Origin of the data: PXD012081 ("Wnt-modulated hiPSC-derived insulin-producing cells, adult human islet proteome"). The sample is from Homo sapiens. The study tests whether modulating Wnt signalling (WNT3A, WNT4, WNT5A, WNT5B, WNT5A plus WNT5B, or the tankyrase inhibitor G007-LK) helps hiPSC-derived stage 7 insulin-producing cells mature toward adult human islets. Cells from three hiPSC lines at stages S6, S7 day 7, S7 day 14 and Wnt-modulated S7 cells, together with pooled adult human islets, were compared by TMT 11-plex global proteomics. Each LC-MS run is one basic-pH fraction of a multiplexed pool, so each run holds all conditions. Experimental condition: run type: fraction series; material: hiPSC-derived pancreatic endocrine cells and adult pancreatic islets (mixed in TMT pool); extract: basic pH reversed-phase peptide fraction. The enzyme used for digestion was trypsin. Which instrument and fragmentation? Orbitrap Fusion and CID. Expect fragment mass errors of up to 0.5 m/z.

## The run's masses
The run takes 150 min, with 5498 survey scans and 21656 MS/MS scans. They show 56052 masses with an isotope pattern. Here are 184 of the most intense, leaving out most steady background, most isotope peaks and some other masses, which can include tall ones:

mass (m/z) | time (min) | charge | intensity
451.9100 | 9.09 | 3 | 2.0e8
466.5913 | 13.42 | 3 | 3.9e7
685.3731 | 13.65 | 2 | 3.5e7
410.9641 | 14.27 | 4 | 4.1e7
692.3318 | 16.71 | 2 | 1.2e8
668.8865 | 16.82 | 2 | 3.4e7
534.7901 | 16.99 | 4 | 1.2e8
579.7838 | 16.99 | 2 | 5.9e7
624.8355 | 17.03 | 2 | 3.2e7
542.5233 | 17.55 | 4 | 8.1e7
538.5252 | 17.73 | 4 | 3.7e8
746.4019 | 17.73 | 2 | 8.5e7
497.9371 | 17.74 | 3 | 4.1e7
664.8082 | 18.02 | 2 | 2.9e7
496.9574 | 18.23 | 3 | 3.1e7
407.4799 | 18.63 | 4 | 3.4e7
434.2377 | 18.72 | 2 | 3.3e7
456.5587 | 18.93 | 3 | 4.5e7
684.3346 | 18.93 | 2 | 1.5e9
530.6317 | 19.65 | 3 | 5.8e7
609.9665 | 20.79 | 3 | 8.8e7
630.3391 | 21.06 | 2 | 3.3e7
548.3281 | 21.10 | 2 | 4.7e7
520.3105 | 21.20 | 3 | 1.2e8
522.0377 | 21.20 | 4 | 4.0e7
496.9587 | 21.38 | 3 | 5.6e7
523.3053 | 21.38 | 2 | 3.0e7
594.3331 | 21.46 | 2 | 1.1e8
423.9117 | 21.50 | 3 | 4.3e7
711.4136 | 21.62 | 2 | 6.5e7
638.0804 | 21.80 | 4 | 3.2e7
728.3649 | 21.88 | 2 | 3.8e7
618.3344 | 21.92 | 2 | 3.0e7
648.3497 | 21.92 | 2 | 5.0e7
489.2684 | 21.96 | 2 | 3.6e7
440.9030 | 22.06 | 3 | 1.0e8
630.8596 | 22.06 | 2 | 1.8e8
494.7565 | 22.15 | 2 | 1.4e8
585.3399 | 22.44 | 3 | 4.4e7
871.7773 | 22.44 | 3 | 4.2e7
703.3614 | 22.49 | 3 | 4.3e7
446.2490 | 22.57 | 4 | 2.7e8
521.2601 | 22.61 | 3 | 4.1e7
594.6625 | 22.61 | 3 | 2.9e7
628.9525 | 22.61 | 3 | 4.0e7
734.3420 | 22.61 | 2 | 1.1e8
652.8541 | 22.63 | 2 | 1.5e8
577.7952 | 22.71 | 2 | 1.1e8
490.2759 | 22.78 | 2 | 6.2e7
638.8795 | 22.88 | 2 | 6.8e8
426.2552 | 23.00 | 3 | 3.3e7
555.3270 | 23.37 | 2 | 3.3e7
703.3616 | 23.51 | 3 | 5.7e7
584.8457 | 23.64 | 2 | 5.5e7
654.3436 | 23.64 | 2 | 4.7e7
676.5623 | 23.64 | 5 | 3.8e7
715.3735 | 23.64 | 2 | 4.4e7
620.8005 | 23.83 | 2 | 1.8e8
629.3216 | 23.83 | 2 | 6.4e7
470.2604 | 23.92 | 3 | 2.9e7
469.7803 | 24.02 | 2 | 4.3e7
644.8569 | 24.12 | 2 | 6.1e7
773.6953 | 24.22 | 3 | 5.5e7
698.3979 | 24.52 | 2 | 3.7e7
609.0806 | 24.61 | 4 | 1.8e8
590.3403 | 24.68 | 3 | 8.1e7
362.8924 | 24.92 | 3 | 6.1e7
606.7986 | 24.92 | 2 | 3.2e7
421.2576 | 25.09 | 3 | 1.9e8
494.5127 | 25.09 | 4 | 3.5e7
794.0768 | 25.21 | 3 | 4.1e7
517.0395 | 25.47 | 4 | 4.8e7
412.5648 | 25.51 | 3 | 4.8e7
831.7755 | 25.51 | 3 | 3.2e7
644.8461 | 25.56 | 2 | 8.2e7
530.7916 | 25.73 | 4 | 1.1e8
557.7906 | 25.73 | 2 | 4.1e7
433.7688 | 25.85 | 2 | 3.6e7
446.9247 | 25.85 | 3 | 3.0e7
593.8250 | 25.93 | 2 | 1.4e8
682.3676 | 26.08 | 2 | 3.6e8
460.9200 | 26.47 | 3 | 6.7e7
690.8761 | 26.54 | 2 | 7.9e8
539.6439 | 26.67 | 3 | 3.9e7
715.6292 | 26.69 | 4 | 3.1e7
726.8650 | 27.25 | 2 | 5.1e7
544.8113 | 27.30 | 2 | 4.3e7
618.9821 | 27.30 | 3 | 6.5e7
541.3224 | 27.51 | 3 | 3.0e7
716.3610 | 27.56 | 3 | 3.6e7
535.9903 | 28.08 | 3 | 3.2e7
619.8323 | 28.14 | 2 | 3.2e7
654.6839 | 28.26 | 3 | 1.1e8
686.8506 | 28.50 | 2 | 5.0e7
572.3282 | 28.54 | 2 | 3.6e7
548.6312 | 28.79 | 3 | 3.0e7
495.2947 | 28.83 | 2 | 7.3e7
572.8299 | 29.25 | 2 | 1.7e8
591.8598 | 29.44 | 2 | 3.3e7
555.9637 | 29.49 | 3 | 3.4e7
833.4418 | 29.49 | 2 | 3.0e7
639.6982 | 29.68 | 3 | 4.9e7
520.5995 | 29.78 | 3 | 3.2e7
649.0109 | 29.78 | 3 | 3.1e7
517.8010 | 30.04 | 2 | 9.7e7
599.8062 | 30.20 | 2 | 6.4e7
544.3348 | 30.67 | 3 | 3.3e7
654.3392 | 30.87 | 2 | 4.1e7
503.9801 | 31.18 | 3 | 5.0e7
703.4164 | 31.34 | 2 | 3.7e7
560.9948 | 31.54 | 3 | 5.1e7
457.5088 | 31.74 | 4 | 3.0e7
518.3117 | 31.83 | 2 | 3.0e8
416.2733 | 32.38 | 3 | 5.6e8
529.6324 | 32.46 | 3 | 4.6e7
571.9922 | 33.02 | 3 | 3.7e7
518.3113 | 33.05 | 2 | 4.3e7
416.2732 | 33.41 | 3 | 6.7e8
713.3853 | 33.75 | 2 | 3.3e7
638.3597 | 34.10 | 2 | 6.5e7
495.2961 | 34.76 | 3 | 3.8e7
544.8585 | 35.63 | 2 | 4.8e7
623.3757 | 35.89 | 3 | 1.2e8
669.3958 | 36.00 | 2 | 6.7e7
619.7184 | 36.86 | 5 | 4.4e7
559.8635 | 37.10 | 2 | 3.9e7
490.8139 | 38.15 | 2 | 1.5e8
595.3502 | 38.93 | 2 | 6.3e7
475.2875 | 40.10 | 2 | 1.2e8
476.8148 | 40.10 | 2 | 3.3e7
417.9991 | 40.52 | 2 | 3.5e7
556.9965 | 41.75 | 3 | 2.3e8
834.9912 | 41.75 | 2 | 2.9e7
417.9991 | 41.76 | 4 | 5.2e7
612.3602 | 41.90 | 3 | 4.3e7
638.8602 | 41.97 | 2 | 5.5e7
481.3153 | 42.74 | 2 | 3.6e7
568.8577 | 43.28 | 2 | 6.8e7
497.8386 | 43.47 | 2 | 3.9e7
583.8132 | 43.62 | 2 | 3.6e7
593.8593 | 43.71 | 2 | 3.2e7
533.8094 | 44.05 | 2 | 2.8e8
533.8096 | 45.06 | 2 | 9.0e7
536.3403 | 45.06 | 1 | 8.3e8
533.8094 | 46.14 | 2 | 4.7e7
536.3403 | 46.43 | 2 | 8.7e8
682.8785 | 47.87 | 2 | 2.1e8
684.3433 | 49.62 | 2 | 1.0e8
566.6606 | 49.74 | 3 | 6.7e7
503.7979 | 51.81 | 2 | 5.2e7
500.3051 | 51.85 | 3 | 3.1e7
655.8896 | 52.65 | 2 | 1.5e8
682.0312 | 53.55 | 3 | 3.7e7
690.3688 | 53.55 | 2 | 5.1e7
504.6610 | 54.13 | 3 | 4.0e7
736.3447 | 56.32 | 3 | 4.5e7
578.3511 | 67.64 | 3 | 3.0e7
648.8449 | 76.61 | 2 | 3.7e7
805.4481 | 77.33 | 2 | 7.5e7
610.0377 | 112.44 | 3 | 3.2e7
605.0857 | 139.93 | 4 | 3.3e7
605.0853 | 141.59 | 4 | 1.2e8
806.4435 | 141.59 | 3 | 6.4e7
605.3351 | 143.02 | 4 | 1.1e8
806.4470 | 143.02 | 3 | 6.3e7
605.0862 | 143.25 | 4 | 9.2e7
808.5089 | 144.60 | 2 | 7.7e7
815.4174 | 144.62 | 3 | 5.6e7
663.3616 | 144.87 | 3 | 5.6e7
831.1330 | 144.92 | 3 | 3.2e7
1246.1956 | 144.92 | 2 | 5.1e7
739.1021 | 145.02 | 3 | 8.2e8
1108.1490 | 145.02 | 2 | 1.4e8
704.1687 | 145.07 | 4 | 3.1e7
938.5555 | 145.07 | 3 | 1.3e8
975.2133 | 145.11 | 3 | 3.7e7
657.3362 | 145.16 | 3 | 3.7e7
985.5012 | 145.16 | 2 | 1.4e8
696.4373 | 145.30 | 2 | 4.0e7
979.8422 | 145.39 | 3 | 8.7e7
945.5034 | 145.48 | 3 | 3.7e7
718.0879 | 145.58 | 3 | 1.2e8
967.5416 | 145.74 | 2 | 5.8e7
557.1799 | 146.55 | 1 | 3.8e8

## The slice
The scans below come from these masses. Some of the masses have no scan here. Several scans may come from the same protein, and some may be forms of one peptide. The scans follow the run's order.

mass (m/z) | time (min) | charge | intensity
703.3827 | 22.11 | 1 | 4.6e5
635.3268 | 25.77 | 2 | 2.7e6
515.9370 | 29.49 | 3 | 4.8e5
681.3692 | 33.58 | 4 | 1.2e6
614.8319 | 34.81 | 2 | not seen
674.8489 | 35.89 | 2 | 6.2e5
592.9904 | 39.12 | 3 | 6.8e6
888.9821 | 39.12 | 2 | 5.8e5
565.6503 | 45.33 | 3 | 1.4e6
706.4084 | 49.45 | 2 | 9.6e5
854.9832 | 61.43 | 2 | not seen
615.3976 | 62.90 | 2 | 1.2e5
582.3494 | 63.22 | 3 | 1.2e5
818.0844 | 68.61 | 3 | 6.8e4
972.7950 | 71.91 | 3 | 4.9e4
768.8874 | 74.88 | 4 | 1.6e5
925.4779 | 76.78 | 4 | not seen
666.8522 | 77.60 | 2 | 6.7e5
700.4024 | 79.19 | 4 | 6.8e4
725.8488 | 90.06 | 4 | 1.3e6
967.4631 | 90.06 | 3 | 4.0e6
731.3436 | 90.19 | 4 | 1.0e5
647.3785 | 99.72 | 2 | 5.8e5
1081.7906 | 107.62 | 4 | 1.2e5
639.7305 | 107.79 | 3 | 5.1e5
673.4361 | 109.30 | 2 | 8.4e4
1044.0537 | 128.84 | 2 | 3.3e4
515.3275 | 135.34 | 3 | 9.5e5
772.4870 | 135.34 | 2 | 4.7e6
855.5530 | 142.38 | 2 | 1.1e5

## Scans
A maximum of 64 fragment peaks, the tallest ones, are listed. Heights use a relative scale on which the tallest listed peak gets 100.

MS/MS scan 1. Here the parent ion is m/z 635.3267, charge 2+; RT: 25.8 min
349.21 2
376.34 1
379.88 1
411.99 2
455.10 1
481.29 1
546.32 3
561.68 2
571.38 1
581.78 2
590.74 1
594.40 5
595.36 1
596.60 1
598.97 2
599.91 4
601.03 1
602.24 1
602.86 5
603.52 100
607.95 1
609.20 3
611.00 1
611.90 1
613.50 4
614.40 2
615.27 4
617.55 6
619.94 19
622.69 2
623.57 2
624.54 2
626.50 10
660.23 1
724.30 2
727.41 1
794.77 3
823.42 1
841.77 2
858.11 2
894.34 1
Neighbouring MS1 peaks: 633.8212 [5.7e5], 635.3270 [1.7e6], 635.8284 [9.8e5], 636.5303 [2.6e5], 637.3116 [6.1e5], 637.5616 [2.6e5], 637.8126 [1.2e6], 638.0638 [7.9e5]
Best hit: (+229.16)-FM(+15.99)AEVGTNR
Probability correct: 90%
Alternative assignments: nothing close
Interpreted peaks: y5 = 546.32 | precursor-18^2 = 626.50

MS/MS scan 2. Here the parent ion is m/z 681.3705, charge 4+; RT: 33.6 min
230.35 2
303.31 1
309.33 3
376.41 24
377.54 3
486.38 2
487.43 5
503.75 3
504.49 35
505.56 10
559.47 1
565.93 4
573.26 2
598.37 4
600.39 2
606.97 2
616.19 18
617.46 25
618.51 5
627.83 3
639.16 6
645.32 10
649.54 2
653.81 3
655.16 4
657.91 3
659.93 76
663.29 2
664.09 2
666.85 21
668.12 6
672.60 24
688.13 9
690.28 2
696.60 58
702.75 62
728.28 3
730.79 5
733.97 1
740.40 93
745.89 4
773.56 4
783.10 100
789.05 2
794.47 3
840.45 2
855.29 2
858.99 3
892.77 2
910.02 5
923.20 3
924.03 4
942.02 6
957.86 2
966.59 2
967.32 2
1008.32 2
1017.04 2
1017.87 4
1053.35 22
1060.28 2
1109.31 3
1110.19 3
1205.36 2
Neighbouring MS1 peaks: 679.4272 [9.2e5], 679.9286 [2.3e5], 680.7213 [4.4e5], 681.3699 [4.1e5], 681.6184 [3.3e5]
Best hit: (+229.16)-K(+229.16)RGEGEDEVEEESTALQK(+229.16) at M+1
Probability correct: 99%
Alternative assignments: nothing close
Interpreted peaks: y3^2 = 309.33 | y1 = 376.41 | y1+i = 377.54 | y2 = 504.49 | y2+i = 505.56 | b7^2 or b12^3 = 616.19 | y3 = 617.46 | y3+i = 618.51 | b13^3 = 645.32 | b15^3 = 702.75 | b16^3 = 740.40 | b17^3 = 783.10 | b10^2 = 794.47 | b11^2 = 858.99 | b13^2 = 967.32 | b14^2 = 1017.87 | b15^2 = 1053.35

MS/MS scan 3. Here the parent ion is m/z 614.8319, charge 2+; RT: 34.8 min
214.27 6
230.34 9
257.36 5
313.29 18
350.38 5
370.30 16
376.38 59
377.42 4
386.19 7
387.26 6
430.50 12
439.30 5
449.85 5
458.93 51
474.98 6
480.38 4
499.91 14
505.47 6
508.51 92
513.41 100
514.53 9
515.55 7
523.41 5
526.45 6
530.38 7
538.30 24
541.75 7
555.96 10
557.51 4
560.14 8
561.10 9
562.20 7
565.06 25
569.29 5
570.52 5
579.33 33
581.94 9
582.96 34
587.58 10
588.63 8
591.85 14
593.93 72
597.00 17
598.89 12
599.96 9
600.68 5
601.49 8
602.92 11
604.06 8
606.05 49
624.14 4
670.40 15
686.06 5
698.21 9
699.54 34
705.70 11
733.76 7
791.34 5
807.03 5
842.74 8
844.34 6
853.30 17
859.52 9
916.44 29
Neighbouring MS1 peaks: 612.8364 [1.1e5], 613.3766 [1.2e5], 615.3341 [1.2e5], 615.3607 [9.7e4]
Best hit: unassigned

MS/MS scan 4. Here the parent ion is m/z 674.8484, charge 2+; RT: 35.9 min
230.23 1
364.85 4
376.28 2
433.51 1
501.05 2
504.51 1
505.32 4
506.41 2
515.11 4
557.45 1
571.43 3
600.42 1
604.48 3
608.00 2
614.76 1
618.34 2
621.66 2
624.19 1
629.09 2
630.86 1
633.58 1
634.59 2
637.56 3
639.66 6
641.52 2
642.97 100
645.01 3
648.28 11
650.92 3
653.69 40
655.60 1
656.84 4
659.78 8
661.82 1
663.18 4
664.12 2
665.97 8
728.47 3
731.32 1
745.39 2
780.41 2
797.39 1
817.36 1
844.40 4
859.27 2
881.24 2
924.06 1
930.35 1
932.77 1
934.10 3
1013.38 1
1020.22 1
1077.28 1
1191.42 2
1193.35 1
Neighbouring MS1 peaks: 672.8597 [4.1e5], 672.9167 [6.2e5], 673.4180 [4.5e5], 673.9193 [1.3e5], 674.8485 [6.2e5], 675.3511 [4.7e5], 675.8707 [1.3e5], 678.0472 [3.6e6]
Best hit: (+229.16)-C(+57.02)DLLQAM(+15.99)PR
Probability correct: 90%
Alternative assignments: nothing close
Interpreted peaks: b2 = 505.32 | b2+i = 506.41 | precursor-18^2 = 665.97 | y7 = 844.40

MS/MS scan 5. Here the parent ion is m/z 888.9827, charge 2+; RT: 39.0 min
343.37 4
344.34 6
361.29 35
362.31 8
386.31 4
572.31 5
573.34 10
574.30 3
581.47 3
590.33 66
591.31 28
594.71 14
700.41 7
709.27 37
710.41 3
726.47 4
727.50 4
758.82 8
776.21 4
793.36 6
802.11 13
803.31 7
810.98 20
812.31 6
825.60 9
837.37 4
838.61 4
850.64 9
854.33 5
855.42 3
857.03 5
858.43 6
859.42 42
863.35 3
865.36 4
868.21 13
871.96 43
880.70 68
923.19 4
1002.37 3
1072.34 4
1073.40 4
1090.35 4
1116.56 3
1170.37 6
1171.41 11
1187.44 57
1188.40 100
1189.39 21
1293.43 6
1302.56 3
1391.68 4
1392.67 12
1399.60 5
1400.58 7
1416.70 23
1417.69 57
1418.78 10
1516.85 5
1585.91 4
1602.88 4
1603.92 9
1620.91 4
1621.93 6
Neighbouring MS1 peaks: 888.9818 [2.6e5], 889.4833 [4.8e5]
Best hit: (+229.16)-RVLQQFADNDVSR
Probability correct: 99%
Alternative assignments: nothing close
Interpreted peaks: y3 = 361.29 | y3+i = 362.31 | b1 = 386.31 | y5-18 = 572.31 | y5-17 = 573.34 | y5-17+i = 574.30 | b3-17 = 581.47 | y5 = 590.33 | y5+i = 591.31 | b8^2 = 594.71 | b10^2 or b4-17 = 709.27 | b4 = 726.47 | b11^2 = 758.82 | y7 = 776.21 | b12^2 = 802.11 | b5-17 = 837.37 | b8 = 1187.44 | y12 = 1391.68 | b10-17 = 1399.60 | b10 = 1416.70 | b12-17 = 1585.91 | b12 = 1602.88

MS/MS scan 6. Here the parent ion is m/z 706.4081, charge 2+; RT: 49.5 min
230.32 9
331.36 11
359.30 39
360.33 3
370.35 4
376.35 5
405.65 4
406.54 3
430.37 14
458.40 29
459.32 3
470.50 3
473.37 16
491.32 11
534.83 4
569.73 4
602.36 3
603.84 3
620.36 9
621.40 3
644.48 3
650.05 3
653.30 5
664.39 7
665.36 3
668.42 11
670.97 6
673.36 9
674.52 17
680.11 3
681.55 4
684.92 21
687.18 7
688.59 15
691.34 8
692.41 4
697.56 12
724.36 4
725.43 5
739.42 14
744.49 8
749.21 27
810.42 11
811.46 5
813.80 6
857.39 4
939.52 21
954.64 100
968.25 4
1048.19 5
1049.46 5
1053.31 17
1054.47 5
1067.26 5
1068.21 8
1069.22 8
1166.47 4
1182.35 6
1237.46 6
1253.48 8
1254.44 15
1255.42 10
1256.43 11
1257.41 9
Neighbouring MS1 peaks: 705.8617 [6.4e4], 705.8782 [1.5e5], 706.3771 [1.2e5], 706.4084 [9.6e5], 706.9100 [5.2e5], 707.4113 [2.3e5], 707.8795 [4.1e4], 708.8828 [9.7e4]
Best hit: (+229.16)-EVPLAAEQVAR
Probability correct: 99%
Alternative assignments: nothing close
Interpreted peaks: a1 = 331.36 | b1 = 359.30 | b1+i = 360.33 | a2 = 430.37 | b2 = 458.40 | b2+i = 459.32 | y4 = 473.37 | y5 = 602.36 | b4 = 668.42 | y6 = 673.36 | precursor-18^2 = 697.56 | b5 = 739.42 | y7 = 744.49 | b6 = 810.42 | b6+i = 811.46 | y8 = 857.39 | b7 = 939.52 | y9 = 954.64 | b8-18 = 1049.46 | b9 = 1166.47

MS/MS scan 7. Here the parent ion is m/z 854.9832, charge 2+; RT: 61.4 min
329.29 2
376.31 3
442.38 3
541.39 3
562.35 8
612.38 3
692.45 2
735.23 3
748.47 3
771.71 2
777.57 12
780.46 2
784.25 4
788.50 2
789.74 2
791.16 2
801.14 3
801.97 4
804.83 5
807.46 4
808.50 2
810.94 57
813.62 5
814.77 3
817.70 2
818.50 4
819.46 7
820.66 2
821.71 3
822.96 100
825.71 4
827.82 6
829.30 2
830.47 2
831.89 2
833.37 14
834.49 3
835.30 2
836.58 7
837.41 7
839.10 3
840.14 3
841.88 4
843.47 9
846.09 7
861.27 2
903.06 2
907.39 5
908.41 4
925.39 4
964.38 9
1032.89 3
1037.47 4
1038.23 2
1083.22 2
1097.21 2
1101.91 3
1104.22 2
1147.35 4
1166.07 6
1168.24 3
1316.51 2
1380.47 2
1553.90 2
Best hit: (+229.16)-VLVAGDTM(+15.99)DSVK(+229.16)
Probability correct: 90%
Alternative assignments: nothing close
Interpreted peaks: b3 = 541.39 | y3 = 562.35 | b4 = 612.38 | b6 = 784.25 | y6-18 = 907.39 | y6 = 925.39 | b9 = 1147.35 | y11 = 1380.47

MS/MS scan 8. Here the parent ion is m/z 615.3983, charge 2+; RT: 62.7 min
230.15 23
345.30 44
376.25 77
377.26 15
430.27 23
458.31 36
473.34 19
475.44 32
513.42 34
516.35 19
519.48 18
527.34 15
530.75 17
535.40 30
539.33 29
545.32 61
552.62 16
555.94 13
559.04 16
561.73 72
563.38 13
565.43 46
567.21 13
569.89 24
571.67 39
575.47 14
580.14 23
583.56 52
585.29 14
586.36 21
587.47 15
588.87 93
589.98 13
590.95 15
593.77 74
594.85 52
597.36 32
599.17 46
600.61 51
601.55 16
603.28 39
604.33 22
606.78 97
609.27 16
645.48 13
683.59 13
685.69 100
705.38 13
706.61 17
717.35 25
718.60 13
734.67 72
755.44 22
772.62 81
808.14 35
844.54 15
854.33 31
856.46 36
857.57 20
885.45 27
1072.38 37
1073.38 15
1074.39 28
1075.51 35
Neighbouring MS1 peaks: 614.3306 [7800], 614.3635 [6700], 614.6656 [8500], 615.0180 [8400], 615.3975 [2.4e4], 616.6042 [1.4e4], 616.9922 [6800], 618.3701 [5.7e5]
Best hit: (+229.16)-DISPIVK(+229.16)
Probability correct: 95%
Alternative assignments: nothing close
Interpreted peaks: b1 = 345.30 | y1 = 376.25 | y1+i = 377.26 | a2 = 430.27 | b2 = 458.31 | y2 = 475.44 | b3-18 = 527.34 | b3 = 545.32 | precursor-18^2 = 606.78 | y4 = 685.69 | b5 = 755.44 | y5 = 772.62 | y6 = 885.45

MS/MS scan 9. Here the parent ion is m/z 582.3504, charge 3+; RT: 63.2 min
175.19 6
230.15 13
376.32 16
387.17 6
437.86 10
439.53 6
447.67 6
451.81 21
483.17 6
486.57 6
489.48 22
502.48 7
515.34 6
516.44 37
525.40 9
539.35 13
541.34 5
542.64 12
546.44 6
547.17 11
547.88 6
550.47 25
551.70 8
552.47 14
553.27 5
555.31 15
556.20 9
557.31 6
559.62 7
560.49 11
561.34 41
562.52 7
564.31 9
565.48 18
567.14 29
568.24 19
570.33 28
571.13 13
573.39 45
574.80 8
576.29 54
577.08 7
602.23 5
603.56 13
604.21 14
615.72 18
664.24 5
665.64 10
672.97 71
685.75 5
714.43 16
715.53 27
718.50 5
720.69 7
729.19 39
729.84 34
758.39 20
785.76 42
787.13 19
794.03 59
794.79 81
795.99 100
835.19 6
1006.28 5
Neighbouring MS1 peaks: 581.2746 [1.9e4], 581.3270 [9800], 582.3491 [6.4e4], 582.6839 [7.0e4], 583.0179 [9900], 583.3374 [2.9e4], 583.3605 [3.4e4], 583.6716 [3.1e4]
Best hit: (+229.16)-SVK(+229.16)EEAQNLIR
Probability correct: 99%
Alternative assignments: nothing close
Interpreted peaks: y1 = 175.19 | b3^2 = 387.17 | b4^2 = 451.81 | y4 = 515.34 | b5^2 = 516.44 | precursor-18^3 = 576.29 | b7^2 = 615.72 | y9^2 = 665.64 | b8^2 = 672.97 | y6 = 714.43 | b9^2 = 729.19 | b10^2 = 785.76

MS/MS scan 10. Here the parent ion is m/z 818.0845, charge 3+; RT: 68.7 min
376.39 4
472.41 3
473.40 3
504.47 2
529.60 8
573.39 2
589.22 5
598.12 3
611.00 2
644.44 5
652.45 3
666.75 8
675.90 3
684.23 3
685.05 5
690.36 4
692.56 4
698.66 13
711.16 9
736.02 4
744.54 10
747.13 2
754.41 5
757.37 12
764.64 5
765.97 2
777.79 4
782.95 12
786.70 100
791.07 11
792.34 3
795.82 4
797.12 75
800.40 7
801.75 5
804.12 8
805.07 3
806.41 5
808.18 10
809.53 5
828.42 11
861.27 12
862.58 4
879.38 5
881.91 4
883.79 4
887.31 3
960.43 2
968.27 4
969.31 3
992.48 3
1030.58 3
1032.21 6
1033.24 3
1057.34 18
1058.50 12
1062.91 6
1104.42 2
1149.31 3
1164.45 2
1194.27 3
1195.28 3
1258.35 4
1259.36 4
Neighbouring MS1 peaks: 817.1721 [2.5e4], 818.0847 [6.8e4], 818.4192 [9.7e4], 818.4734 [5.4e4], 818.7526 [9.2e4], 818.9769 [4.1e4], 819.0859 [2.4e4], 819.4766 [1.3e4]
Best hit: (+229.16)-VYYTM(+15.99)EPEHPVGNWQK(+229.16)
Probability correct: 99%
Alternative assignments: nothing close
Interpreted peaks: b9^2 = 698.66 | y10^2 = 711.16 | y4 = 804.12 | y4+i = 805.07 | y5 = 861.27 | b13^2 = 881.91 | y6 = 960.43 | b6 = 1032.21 | b6+i = 1033.24 | y7 = 1057.34 | y7+i = 1058.50 | b8 = 1258.35 | b8+i = 1259.36

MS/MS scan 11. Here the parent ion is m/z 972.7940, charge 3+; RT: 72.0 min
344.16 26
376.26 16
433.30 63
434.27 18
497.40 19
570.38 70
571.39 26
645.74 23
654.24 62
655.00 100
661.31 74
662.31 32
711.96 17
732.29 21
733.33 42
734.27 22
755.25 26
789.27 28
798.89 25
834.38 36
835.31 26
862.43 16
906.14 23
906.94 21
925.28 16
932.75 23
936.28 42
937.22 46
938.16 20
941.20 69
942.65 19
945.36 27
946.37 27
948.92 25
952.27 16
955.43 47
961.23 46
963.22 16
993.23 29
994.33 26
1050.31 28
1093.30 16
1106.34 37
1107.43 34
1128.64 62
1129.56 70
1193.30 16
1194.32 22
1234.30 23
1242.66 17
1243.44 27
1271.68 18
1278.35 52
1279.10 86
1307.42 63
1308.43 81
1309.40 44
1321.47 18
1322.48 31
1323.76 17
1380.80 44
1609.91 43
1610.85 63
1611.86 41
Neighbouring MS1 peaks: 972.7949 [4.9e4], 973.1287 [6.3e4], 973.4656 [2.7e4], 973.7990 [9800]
Best hit: (+229.16)-NW(+15.99)DAGFGLSGASSNPC(+57.02)SETYHGK(+229.16)
Probability correct: 70%
Alternative assignments: nothing close
Interpreted peaks: b1 = 344.16 | y1 = 376.26 | y2 = 433.30 | y2+i = 434.27 | y3 = 570.38 | y3+i = 571.39 | y9^2 = 654.24 | b3 or b11^2 = 661.31 | b4 = 732.29 | y4 = 733.33 | y4+i = 734.27 | y11^2 = 755.25 | b5 = 789.27 | y5 = 834.38 | y14^2 = 862.43 | y15^2 = 906.14 | b6 = 936.28 | y6-18 = 945.36 | y6 = 963.22 | b7 = 993.23 | y7 = 1050.31 | y19^2 = 1093.30 | b8 = 1106.34 | y20^2 = 1128.64 | b9 or y8-17 = 1193.30 | b21^2 = 1242.66 | y9 = 1307.42 | b11 = 1321.47

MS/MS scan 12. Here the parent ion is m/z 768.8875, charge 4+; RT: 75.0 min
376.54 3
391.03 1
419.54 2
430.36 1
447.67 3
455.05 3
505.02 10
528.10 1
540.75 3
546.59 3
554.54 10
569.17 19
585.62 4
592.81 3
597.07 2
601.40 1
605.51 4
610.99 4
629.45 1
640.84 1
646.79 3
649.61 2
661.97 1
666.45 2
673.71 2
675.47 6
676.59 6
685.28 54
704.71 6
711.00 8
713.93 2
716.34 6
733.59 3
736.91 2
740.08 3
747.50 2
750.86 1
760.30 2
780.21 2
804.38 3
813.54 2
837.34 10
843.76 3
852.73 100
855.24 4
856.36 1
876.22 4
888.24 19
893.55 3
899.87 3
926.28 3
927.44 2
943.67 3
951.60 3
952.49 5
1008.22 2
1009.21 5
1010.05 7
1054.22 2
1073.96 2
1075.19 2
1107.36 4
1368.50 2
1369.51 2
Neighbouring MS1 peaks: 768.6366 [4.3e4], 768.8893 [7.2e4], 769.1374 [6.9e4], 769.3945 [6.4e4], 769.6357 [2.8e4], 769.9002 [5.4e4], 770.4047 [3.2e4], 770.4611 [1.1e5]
Best hit: not identified

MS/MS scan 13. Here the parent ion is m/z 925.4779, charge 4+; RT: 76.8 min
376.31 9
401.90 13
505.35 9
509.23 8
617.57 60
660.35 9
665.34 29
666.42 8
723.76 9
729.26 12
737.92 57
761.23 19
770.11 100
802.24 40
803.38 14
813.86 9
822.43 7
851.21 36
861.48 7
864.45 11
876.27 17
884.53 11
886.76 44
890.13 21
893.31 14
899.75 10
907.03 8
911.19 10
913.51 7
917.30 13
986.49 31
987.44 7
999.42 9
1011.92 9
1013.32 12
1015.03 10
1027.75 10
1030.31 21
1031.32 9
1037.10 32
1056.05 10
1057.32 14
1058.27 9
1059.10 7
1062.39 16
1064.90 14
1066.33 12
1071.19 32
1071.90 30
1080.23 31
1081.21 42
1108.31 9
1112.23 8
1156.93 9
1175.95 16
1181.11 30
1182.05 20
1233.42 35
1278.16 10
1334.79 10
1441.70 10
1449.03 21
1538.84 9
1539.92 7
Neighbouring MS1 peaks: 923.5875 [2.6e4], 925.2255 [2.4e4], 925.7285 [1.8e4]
Best hit: (+229.16)-STLESEK(+229.16)PGSPEAAETSPPSNIIDHC(+57.02)EK(+229.16) at M+1
Probability correct: 99%
Alternative assignments: nothing close
Interpreted peaks: y1 = 376.31 | y4^2 = 401.90 | y2 = 505.35 | b7^2 = 617.57 | b4 = 660.35 | y3 = 665.34 | y3+i = 666.42 | b5-18 = 729.26 | b10^2 = 737.92 | y11^2 = 770.11 | y4 = 802.24 | y4+i = 803.38 | y21^3 = 822.43 | b12^2 = 851.21 | b6 = 876.27 | b13^2 = 886.76 | y5 = 917.30 | b15^2 = 986.49 | y16^2 = 999.42 | b25^3 = 1011.92 | y6-17 or y24^3 = 1013.32 | y6 = 1030.31 | y6+i = 1031.32 | b16^2 = 1037.10 | b17^2 = 1080.23 | b27^3 = 1108.31 | y18^2 = 1112.23 | b7 or y21^2 = 1233.42 | b21^2 = 1278.16 | b22^2 = 1334.79 | y10 = 1441.70 | b24^2 = 1449.03 | y11 = 1538.84 | y11+i = 1539.92

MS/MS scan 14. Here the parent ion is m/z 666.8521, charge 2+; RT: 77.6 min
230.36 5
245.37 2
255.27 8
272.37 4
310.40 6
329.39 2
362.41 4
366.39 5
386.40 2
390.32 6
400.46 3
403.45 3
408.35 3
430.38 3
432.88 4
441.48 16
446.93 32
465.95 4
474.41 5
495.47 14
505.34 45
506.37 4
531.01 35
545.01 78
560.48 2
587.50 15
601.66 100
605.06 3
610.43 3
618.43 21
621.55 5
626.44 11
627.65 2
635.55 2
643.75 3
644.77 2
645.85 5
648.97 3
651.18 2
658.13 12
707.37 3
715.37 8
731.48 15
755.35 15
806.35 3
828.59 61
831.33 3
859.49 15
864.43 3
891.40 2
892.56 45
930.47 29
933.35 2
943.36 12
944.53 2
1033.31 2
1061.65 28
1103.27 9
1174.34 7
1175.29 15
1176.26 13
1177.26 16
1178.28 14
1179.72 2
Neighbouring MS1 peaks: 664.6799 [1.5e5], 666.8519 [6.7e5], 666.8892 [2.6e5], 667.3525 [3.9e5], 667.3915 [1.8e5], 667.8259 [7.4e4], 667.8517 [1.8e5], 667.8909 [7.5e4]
Best hit: (+229.16)-C(+57.02)DLLQAMPR
Probability correct: 99%
Alternative assignments: nothing close
Interpreted peaks: y2-17 = 255.27 | y2 = 272.37 | a1 = 362.41 | b1 = 390.32 | y4 = 474.41 | b2 = 505.34 | b2+i = 506.37 | b3 = 618.43 | precursor-18^2 = 658.13 | y6 = 715.37 | b4 = 731.48 | y7 = 828.59 | b5 = 859.49 | b6 = 930.47 | b7 = 1061.65

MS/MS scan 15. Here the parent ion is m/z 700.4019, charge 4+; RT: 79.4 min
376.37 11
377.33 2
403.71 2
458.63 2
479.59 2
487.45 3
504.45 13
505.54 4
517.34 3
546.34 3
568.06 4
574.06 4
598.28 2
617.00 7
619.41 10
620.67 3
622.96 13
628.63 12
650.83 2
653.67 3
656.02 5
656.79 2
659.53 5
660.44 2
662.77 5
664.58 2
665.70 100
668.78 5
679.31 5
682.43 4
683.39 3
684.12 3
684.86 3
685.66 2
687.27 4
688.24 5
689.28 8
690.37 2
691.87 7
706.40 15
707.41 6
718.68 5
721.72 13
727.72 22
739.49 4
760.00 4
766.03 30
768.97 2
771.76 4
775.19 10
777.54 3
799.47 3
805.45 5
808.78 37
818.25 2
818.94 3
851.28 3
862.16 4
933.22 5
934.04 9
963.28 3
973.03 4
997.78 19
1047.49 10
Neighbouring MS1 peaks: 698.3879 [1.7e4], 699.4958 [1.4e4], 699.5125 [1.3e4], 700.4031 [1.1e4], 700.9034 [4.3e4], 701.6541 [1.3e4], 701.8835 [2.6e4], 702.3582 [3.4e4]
Best hit: (+229.16)-LK(+229.16)EVHEQLLSTEQVSDQK(+229.16)
Probability correct: 99%
Alternative assignments: nothing close
Interpreted peaks: y1 = 376.37 | y1+i = 377.33 | y2 = 504.45 | y2+i = 505.54 | y3 = 619.41 | b12^3 = 622.96 | b13^3 = 665.70 | y4-17 = 689.28 | y4-17+i = 690.37 | y4 = 706.40 | y4+i = 707.41 | b15^3 = 727.72 | b16^3 or b9-18^2 = 766.03 | b9^2 = 775.19 | y5 = 805.45 | b17^3 = 808.78 | b13^2 = 997.78 | b14^2 = 1047.49

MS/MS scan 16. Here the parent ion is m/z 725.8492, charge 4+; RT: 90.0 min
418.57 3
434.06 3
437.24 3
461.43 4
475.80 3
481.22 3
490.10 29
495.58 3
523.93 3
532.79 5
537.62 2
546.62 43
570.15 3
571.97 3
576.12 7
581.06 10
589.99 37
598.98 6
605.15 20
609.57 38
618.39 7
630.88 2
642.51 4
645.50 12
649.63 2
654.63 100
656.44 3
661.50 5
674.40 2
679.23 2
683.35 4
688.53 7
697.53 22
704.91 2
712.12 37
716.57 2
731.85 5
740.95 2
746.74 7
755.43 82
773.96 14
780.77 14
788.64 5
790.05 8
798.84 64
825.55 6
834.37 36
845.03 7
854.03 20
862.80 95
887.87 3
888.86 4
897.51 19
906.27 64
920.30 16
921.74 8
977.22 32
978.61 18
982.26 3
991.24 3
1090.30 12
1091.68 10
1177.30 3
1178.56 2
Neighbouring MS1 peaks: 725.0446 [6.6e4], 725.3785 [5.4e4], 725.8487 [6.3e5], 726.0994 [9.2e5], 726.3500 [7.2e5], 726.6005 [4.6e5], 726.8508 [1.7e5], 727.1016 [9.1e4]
Best hit: (+229.16)-NWDAGFGLSGASSNPC(+57.02)SETYHGK(+229.16)
Probability correct: 90%
Alternative assignments: nothing close
Interpreted peaks: y3 = 570.15 | y12^2 = 798.84 | y5 = 834.37 | y14^2 = 862.80 | y15^2 = 906.27 | b6 = 920.30 | b7 = 977.22 | b8 = 1090.30

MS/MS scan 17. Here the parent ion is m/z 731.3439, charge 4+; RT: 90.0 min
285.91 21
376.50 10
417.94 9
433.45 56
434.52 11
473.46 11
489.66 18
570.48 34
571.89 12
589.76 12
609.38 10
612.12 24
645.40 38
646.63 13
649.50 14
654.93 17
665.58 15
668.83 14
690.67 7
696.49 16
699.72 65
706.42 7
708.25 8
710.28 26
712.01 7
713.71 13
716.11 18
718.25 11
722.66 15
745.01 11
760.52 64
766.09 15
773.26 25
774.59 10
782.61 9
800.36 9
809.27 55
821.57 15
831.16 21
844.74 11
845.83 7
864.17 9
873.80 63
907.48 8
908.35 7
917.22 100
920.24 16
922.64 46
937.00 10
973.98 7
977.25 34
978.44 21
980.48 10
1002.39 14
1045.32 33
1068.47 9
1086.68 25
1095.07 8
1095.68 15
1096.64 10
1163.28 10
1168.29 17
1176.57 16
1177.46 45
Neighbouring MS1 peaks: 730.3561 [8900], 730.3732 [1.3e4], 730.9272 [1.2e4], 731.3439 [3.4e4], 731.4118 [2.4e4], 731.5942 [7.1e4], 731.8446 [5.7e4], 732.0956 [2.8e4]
Compared with scan 16, the neutral mass is about 21.98 Da heavier. Shared peaks include scan 16's b6, b7 and y3. Shifted by that mass, divided by the ion's charge: scan 16's y14^2 to 873.80, y15^2 to 917.22.
Best hit: (+229.16)-NWDAGFGLSGASSNPC(+57.02)SETYHGK(+229.16) with a sodium ion in place of a proton (+21.982 Da); the site is not settled
Probability correct: 90%
Alternative assignments: nothing close
Interpreted peaks: y2 = 433.45 | y2+i = 434.52 | y3 = 570.48 | b3 = 645.40 | y16^3 = 649.50 | b4 = 716.11 | y11^2 = 766.09 | b5 = 773.26 | y12^2 = 809.27 | y13^2 = 844.74 | y14^2 = 873.80 | y15^2 = 917.22 | b6 = 920.24 | b7 = 977.25 | b7+i = 978.44 | y17^2 = 1002.39 | b18^2 = 1045.32 | b9 = 1177.46

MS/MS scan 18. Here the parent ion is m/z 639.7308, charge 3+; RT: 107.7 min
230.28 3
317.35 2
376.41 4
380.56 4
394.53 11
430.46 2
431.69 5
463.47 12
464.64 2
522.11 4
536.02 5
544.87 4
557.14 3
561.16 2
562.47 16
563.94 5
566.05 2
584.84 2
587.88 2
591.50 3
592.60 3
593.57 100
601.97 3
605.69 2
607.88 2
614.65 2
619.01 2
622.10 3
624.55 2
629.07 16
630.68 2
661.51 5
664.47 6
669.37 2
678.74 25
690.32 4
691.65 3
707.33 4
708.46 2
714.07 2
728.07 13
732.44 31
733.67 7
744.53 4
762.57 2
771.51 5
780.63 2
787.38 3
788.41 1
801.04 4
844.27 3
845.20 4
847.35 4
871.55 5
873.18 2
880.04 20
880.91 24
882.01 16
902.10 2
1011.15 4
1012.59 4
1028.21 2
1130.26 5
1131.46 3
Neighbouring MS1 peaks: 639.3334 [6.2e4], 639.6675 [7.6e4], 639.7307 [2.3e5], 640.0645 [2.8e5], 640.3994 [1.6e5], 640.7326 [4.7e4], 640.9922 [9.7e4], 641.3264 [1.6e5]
Best hit: (+229.16)-SLK(+229.16)PWDAVVSK(+229.16)
Probability correct: 99%
Alternative assignments: nothing close
Interpreted peaks: y1 = 376.41 | b3^2 = 394.53 | y2 = 463.47 | y2+i = 464.64 | b5^2 = 536.02 | y3 = 562.47 | y8^2 = 566.05 | b6^2 = 593.57 | b7^2 = 629.07 | y4 = 661.51 | b8^2 = 678.74 | b9^2 = 728.07 | y5 = 732.44 | y9^2 = 744.53 | b10^2 = 771.51 | y10^2 = 801.04

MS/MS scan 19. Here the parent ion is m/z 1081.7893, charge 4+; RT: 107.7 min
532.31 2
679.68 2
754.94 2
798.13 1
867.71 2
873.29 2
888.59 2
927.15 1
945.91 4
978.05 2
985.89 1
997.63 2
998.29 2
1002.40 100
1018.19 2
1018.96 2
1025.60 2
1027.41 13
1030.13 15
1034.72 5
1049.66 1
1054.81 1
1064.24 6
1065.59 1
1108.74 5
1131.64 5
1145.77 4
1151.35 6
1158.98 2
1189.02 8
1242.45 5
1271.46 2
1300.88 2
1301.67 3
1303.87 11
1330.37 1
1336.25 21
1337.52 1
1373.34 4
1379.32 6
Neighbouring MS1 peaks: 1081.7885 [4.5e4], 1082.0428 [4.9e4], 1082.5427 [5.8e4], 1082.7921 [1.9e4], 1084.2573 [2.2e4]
Best hit: (+42.01)-M(+15.99)EPPSC(+57.02)IQDEPFPHPLEPEPGVSAQPGPGK(+229.16)PSDK(+229.16)R
Probability correct: 90%
Alternative assignments: nothing close
Interpreted peaks: y23^3 = 945.91 | y25^3 = 1027.41 | y27^3 = 1108.74 | y18^2 = 1131.64 | y28^3 = 1151.35 | y29^3 or y6 = 1189.02 | y30^3 = 1242.45 | y21^2 = 1301.67 | y32^3 = 1303.87 | y33^3 = 1336.25 | y34^3 = 1379.32

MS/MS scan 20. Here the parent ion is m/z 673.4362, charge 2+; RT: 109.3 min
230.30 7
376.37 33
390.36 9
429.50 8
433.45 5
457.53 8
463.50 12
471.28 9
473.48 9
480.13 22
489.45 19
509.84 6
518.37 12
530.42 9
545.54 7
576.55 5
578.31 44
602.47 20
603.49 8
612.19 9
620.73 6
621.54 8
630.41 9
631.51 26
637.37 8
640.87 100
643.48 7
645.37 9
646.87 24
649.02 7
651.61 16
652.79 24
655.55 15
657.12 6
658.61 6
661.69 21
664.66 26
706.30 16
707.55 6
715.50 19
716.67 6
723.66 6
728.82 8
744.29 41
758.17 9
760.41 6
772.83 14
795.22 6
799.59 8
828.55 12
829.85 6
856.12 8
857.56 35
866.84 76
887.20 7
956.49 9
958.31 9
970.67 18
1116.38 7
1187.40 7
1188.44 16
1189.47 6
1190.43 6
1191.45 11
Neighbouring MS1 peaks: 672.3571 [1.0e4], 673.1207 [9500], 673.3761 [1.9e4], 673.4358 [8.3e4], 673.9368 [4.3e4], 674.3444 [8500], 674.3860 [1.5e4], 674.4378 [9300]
Best hit: (+229.16)-C(+57.02)QLLLIK(+229.16)
Probability correct: 85%
Alternative assignments: (+229.16)-C(+57.02)QLLILK(+229.16) (10%)
Interpreted peaks (best match): y1 = 376.37 | b1 = 390.36 | y2 = 489.45 | b2 = 518.37 | y3 = 602.47 | b3 = 631.51 | precursor-18^2 = 664.66 | y4 = 715.50 | y4+i = 716.67 | b4 = 744.29 | y5 = 828.55 | b5 = 857.56 | b6 = 970.67

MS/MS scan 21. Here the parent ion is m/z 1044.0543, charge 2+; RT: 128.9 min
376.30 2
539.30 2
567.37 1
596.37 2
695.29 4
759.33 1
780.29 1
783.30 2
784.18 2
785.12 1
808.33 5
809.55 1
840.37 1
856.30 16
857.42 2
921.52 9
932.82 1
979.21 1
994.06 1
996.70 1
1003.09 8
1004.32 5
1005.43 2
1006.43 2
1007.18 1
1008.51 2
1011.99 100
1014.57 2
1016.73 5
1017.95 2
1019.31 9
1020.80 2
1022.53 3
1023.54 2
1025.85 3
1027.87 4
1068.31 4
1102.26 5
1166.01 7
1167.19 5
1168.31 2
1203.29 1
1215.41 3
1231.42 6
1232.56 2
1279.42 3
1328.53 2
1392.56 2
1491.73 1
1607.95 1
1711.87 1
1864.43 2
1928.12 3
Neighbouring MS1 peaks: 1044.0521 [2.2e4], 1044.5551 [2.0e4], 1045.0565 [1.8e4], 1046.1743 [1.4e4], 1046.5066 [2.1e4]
Best hit: (+229.16)-SYSQLLM(+15.99)YPYGYK(+229.16)
Probability correct: 99%
Alternative assignments: nothing close
Interpreted peaks: y3 = 596.37 | b4 = 695.29 | b5 = 808.33 | y5 = 856.30 | y5+i = 857.42 | b6 = 921.52 | y6 = 1019.31 | b7 = 1068.31 | b8 = 1231.42 | b8+i = 1232.56 | y8 = 1279.42 | b9 = 1328.53

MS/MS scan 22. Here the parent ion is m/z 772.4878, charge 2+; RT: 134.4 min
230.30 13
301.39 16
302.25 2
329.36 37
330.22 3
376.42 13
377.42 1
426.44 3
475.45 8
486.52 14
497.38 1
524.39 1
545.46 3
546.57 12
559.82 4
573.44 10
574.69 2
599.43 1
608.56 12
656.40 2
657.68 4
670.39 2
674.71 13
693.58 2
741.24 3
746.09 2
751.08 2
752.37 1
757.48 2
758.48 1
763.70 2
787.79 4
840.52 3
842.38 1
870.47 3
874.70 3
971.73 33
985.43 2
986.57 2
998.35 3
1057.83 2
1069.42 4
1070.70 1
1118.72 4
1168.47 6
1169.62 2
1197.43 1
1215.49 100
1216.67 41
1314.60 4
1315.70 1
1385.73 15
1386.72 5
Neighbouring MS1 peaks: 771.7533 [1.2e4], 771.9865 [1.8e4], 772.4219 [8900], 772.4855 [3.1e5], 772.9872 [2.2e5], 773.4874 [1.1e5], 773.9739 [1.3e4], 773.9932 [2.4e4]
Best hit: (+229.16)-VPFPSIQAVK(+229.16)
Probability correct: 99%
Alternative assignments: nothing close
Interpreted peaks: a1 = 301.39 | b1 = 329.36 | y1 = 376.42 | y1+i = 377.42 | b2 = 426.44 | y2 = 475.45 | y7^2 = 486.52 | a3 = 545.46 | y3 = 546.57 | y8^2 = 559.82 | b3 = 573.44 | y9^2 = 608.56 | y4-17 = 657.68 | y4 = 674.71 | b5 = 757.48 | precursor-18^2 = 763.70 | y5 = 787.79 | b6 = 870.47 | y6 = 874.70 | y7 = 971.73 | y8 = 1118.72 | y9 = 1215.49 | y9+i = 1216.67

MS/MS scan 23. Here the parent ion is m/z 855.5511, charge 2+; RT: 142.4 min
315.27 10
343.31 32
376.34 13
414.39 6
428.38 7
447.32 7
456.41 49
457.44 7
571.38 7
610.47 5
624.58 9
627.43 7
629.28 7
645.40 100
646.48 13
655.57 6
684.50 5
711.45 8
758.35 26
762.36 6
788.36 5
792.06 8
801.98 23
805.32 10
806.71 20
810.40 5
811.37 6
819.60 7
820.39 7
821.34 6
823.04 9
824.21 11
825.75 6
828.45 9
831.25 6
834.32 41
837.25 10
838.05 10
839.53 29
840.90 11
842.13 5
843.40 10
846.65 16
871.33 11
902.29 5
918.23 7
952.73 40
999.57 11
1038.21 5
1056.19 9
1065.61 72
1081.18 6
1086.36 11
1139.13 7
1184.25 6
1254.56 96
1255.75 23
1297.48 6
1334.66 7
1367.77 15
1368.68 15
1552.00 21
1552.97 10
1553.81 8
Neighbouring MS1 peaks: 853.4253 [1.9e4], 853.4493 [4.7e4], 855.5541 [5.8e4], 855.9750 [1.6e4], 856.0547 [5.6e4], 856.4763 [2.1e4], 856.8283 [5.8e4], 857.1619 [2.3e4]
Best hit: (+229.16)-LLPASQIIPTAK(+229.16)
Probability correct: 99%
Alternative assignments: nothing close
Interpreted peaks: a1 = 315.27 | b1 = 343.31 | y1 = 376.34 | a2 = 428.38 | y2 = 447.32 | b2 = 456.41 | b2+i = 457.44 | b4 = 624.58 | y4-18 = 627.43 | y4 = 645.40 | y4+i = 646.48 | y11^2 = 684.50 | b5 = 711.45 | y5 = 758.35 | a6 = 811.37 | b6 = 839.53 | precursor-18^2 = 846.65 | y6 = 871.33 | b7 = 952.73 | y7 = 999.57 | b8 = 1065.61 | y8 = 1086.36 | y10 = 1254.56 | y10+i = 1255.75 | b11 = 1334.66 | y11 = 1367.77 | y11+i = 1368.68

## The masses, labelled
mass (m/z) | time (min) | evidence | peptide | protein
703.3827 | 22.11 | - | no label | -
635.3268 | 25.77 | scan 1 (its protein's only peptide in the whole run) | (+229.16)-FM(+15.99)AEVGTNR | STAT6 (rests on one peptide)
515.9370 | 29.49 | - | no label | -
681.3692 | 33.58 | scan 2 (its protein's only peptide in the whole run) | (+229.16)-K(+229.16)RGEGEDEVEEESTALQK(+229.16) at M+1 | RSF1 (rests on one peptide)
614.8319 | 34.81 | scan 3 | no label | -
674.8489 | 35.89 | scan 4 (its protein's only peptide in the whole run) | (+229.16)-C(+57.02)DLLQAM(+15.99)PR | DIPK2A (rests on one peptide)
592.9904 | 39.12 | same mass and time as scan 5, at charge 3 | (+229.16)-RVLQQFADNDVSR | HSD17B4
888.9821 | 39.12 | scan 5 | (+229.16)-RVLQQFADNDVSR | HSD17B4
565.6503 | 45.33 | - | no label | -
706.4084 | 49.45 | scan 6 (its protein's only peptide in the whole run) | (+229.16)-EVPLAAEQVAR | ZFYVE26 (rests on one peptide)
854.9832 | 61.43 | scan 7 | (+229.16)-VLVAGDTM(+15.99)DSVK(+229.16) | AP2A2
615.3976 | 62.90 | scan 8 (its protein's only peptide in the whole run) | (+229.16)-DISPIVK(+229.16) | GDF10 (rests on one peptide)
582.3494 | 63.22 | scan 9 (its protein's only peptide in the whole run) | (+229.16)-SVK(+229.16)EEAQNLIR | RECQL5 (rests on one peptide)
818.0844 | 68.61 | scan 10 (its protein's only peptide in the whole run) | (+229.16)-VYYTM(+15.99)EPEHPVGNWQK(+229.16) | PTPRS (rests on one peptide)
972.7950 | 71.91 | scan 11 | (+229.16)-NW(+15.99)DAGFGLSGASSNPC(+57.02)SETYHGK(+229.16) (uncertain) | CPA1, if the peptide is right
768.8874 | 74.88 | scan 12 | no label | -
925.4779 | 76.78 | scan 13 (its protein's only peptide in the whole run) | (+229.16)-STLESEK(+229.16)PGSPEAAETSPPSNIIDHC(+57.02)EK(+229.16) at M+1 | RSF1 (rests on one peptide)
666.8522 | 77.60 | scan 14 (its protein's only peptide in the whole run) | (+229.16)-C(+57.02)DLLQAMPR | DIPK2A (rests on one peptide)
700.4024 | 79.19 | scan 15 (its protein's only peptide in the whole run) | (+229.16)-LK(+229.16)EVHEQLLSTEQVSDQK(+229.16) | MMRN1 (rests on one peptide)
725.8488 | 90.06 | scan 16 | (+229.16)-NWDAGFGLSGASSNPC(+57.02)SETYHGK(+229.16) | CPA1
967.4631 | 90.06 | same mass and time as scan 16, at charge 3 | (+229.16)-NWDAGFGLSGASSNPC(+57.02)SETYHGK(+229.16) | CPA1
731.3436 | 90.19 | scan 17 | (+229.16)-NWDAGFGLSGASSNPC(+57.02)SETYHGK(+229.16), carrying a sodium ion in place of a proton (+21.982 Da) at an undetermined site | CPA1
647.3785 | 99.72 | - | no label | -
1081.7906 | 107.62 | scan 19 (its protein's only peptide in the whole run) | (+42.01)-M(+15.99)EPPSC(+57.02)IQDEPFPHPLEPEPGVSAQPGPGK(+229.16)PSDK(+229.16)R | TBC1D4 (rests on one peptide)
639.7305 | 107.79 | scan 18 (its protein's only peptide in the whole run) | (+229.16)-SLK(+229.16)PWDAVVSK(+229.16) | SLC34A2 (rests on one peptide)
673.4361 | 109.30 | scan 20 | (+229.16)-C(+57.02)QLLLIK(+229.16) | INTS4 (or a close relative)
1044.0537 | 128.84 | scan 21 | (+229.16)-SYSQLLM(+15.99)YPYGYK(+229.16) | CPA1
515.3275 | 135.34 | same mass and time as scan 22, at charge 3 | (+229.16)-VPFPSIQAVK(+229.16) | CPA1
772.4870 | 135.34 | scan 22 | (+229.16)-VPFPSIQAVK(+229.16) | CPA1
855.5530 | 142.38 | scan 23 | (+229.16)-LLPASQIIPTAK(+229.16) | CPA1

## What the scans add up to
- Scans 2 and 13: 2 peptides of Remodeling and spacing factor 1 (RSF1, Q96T23). These scans cover residues 613-640 and 799-816 of its 1441 residues.
- Scans 16, 17, 21, 22 and 23: 4 peptides of Carboxypeptidase A1 (CPA1, P15085). These scans cover residues 67-76, 256-278, 307-319 and 390-401 of its 419 residues. Scan 11 may belong here too.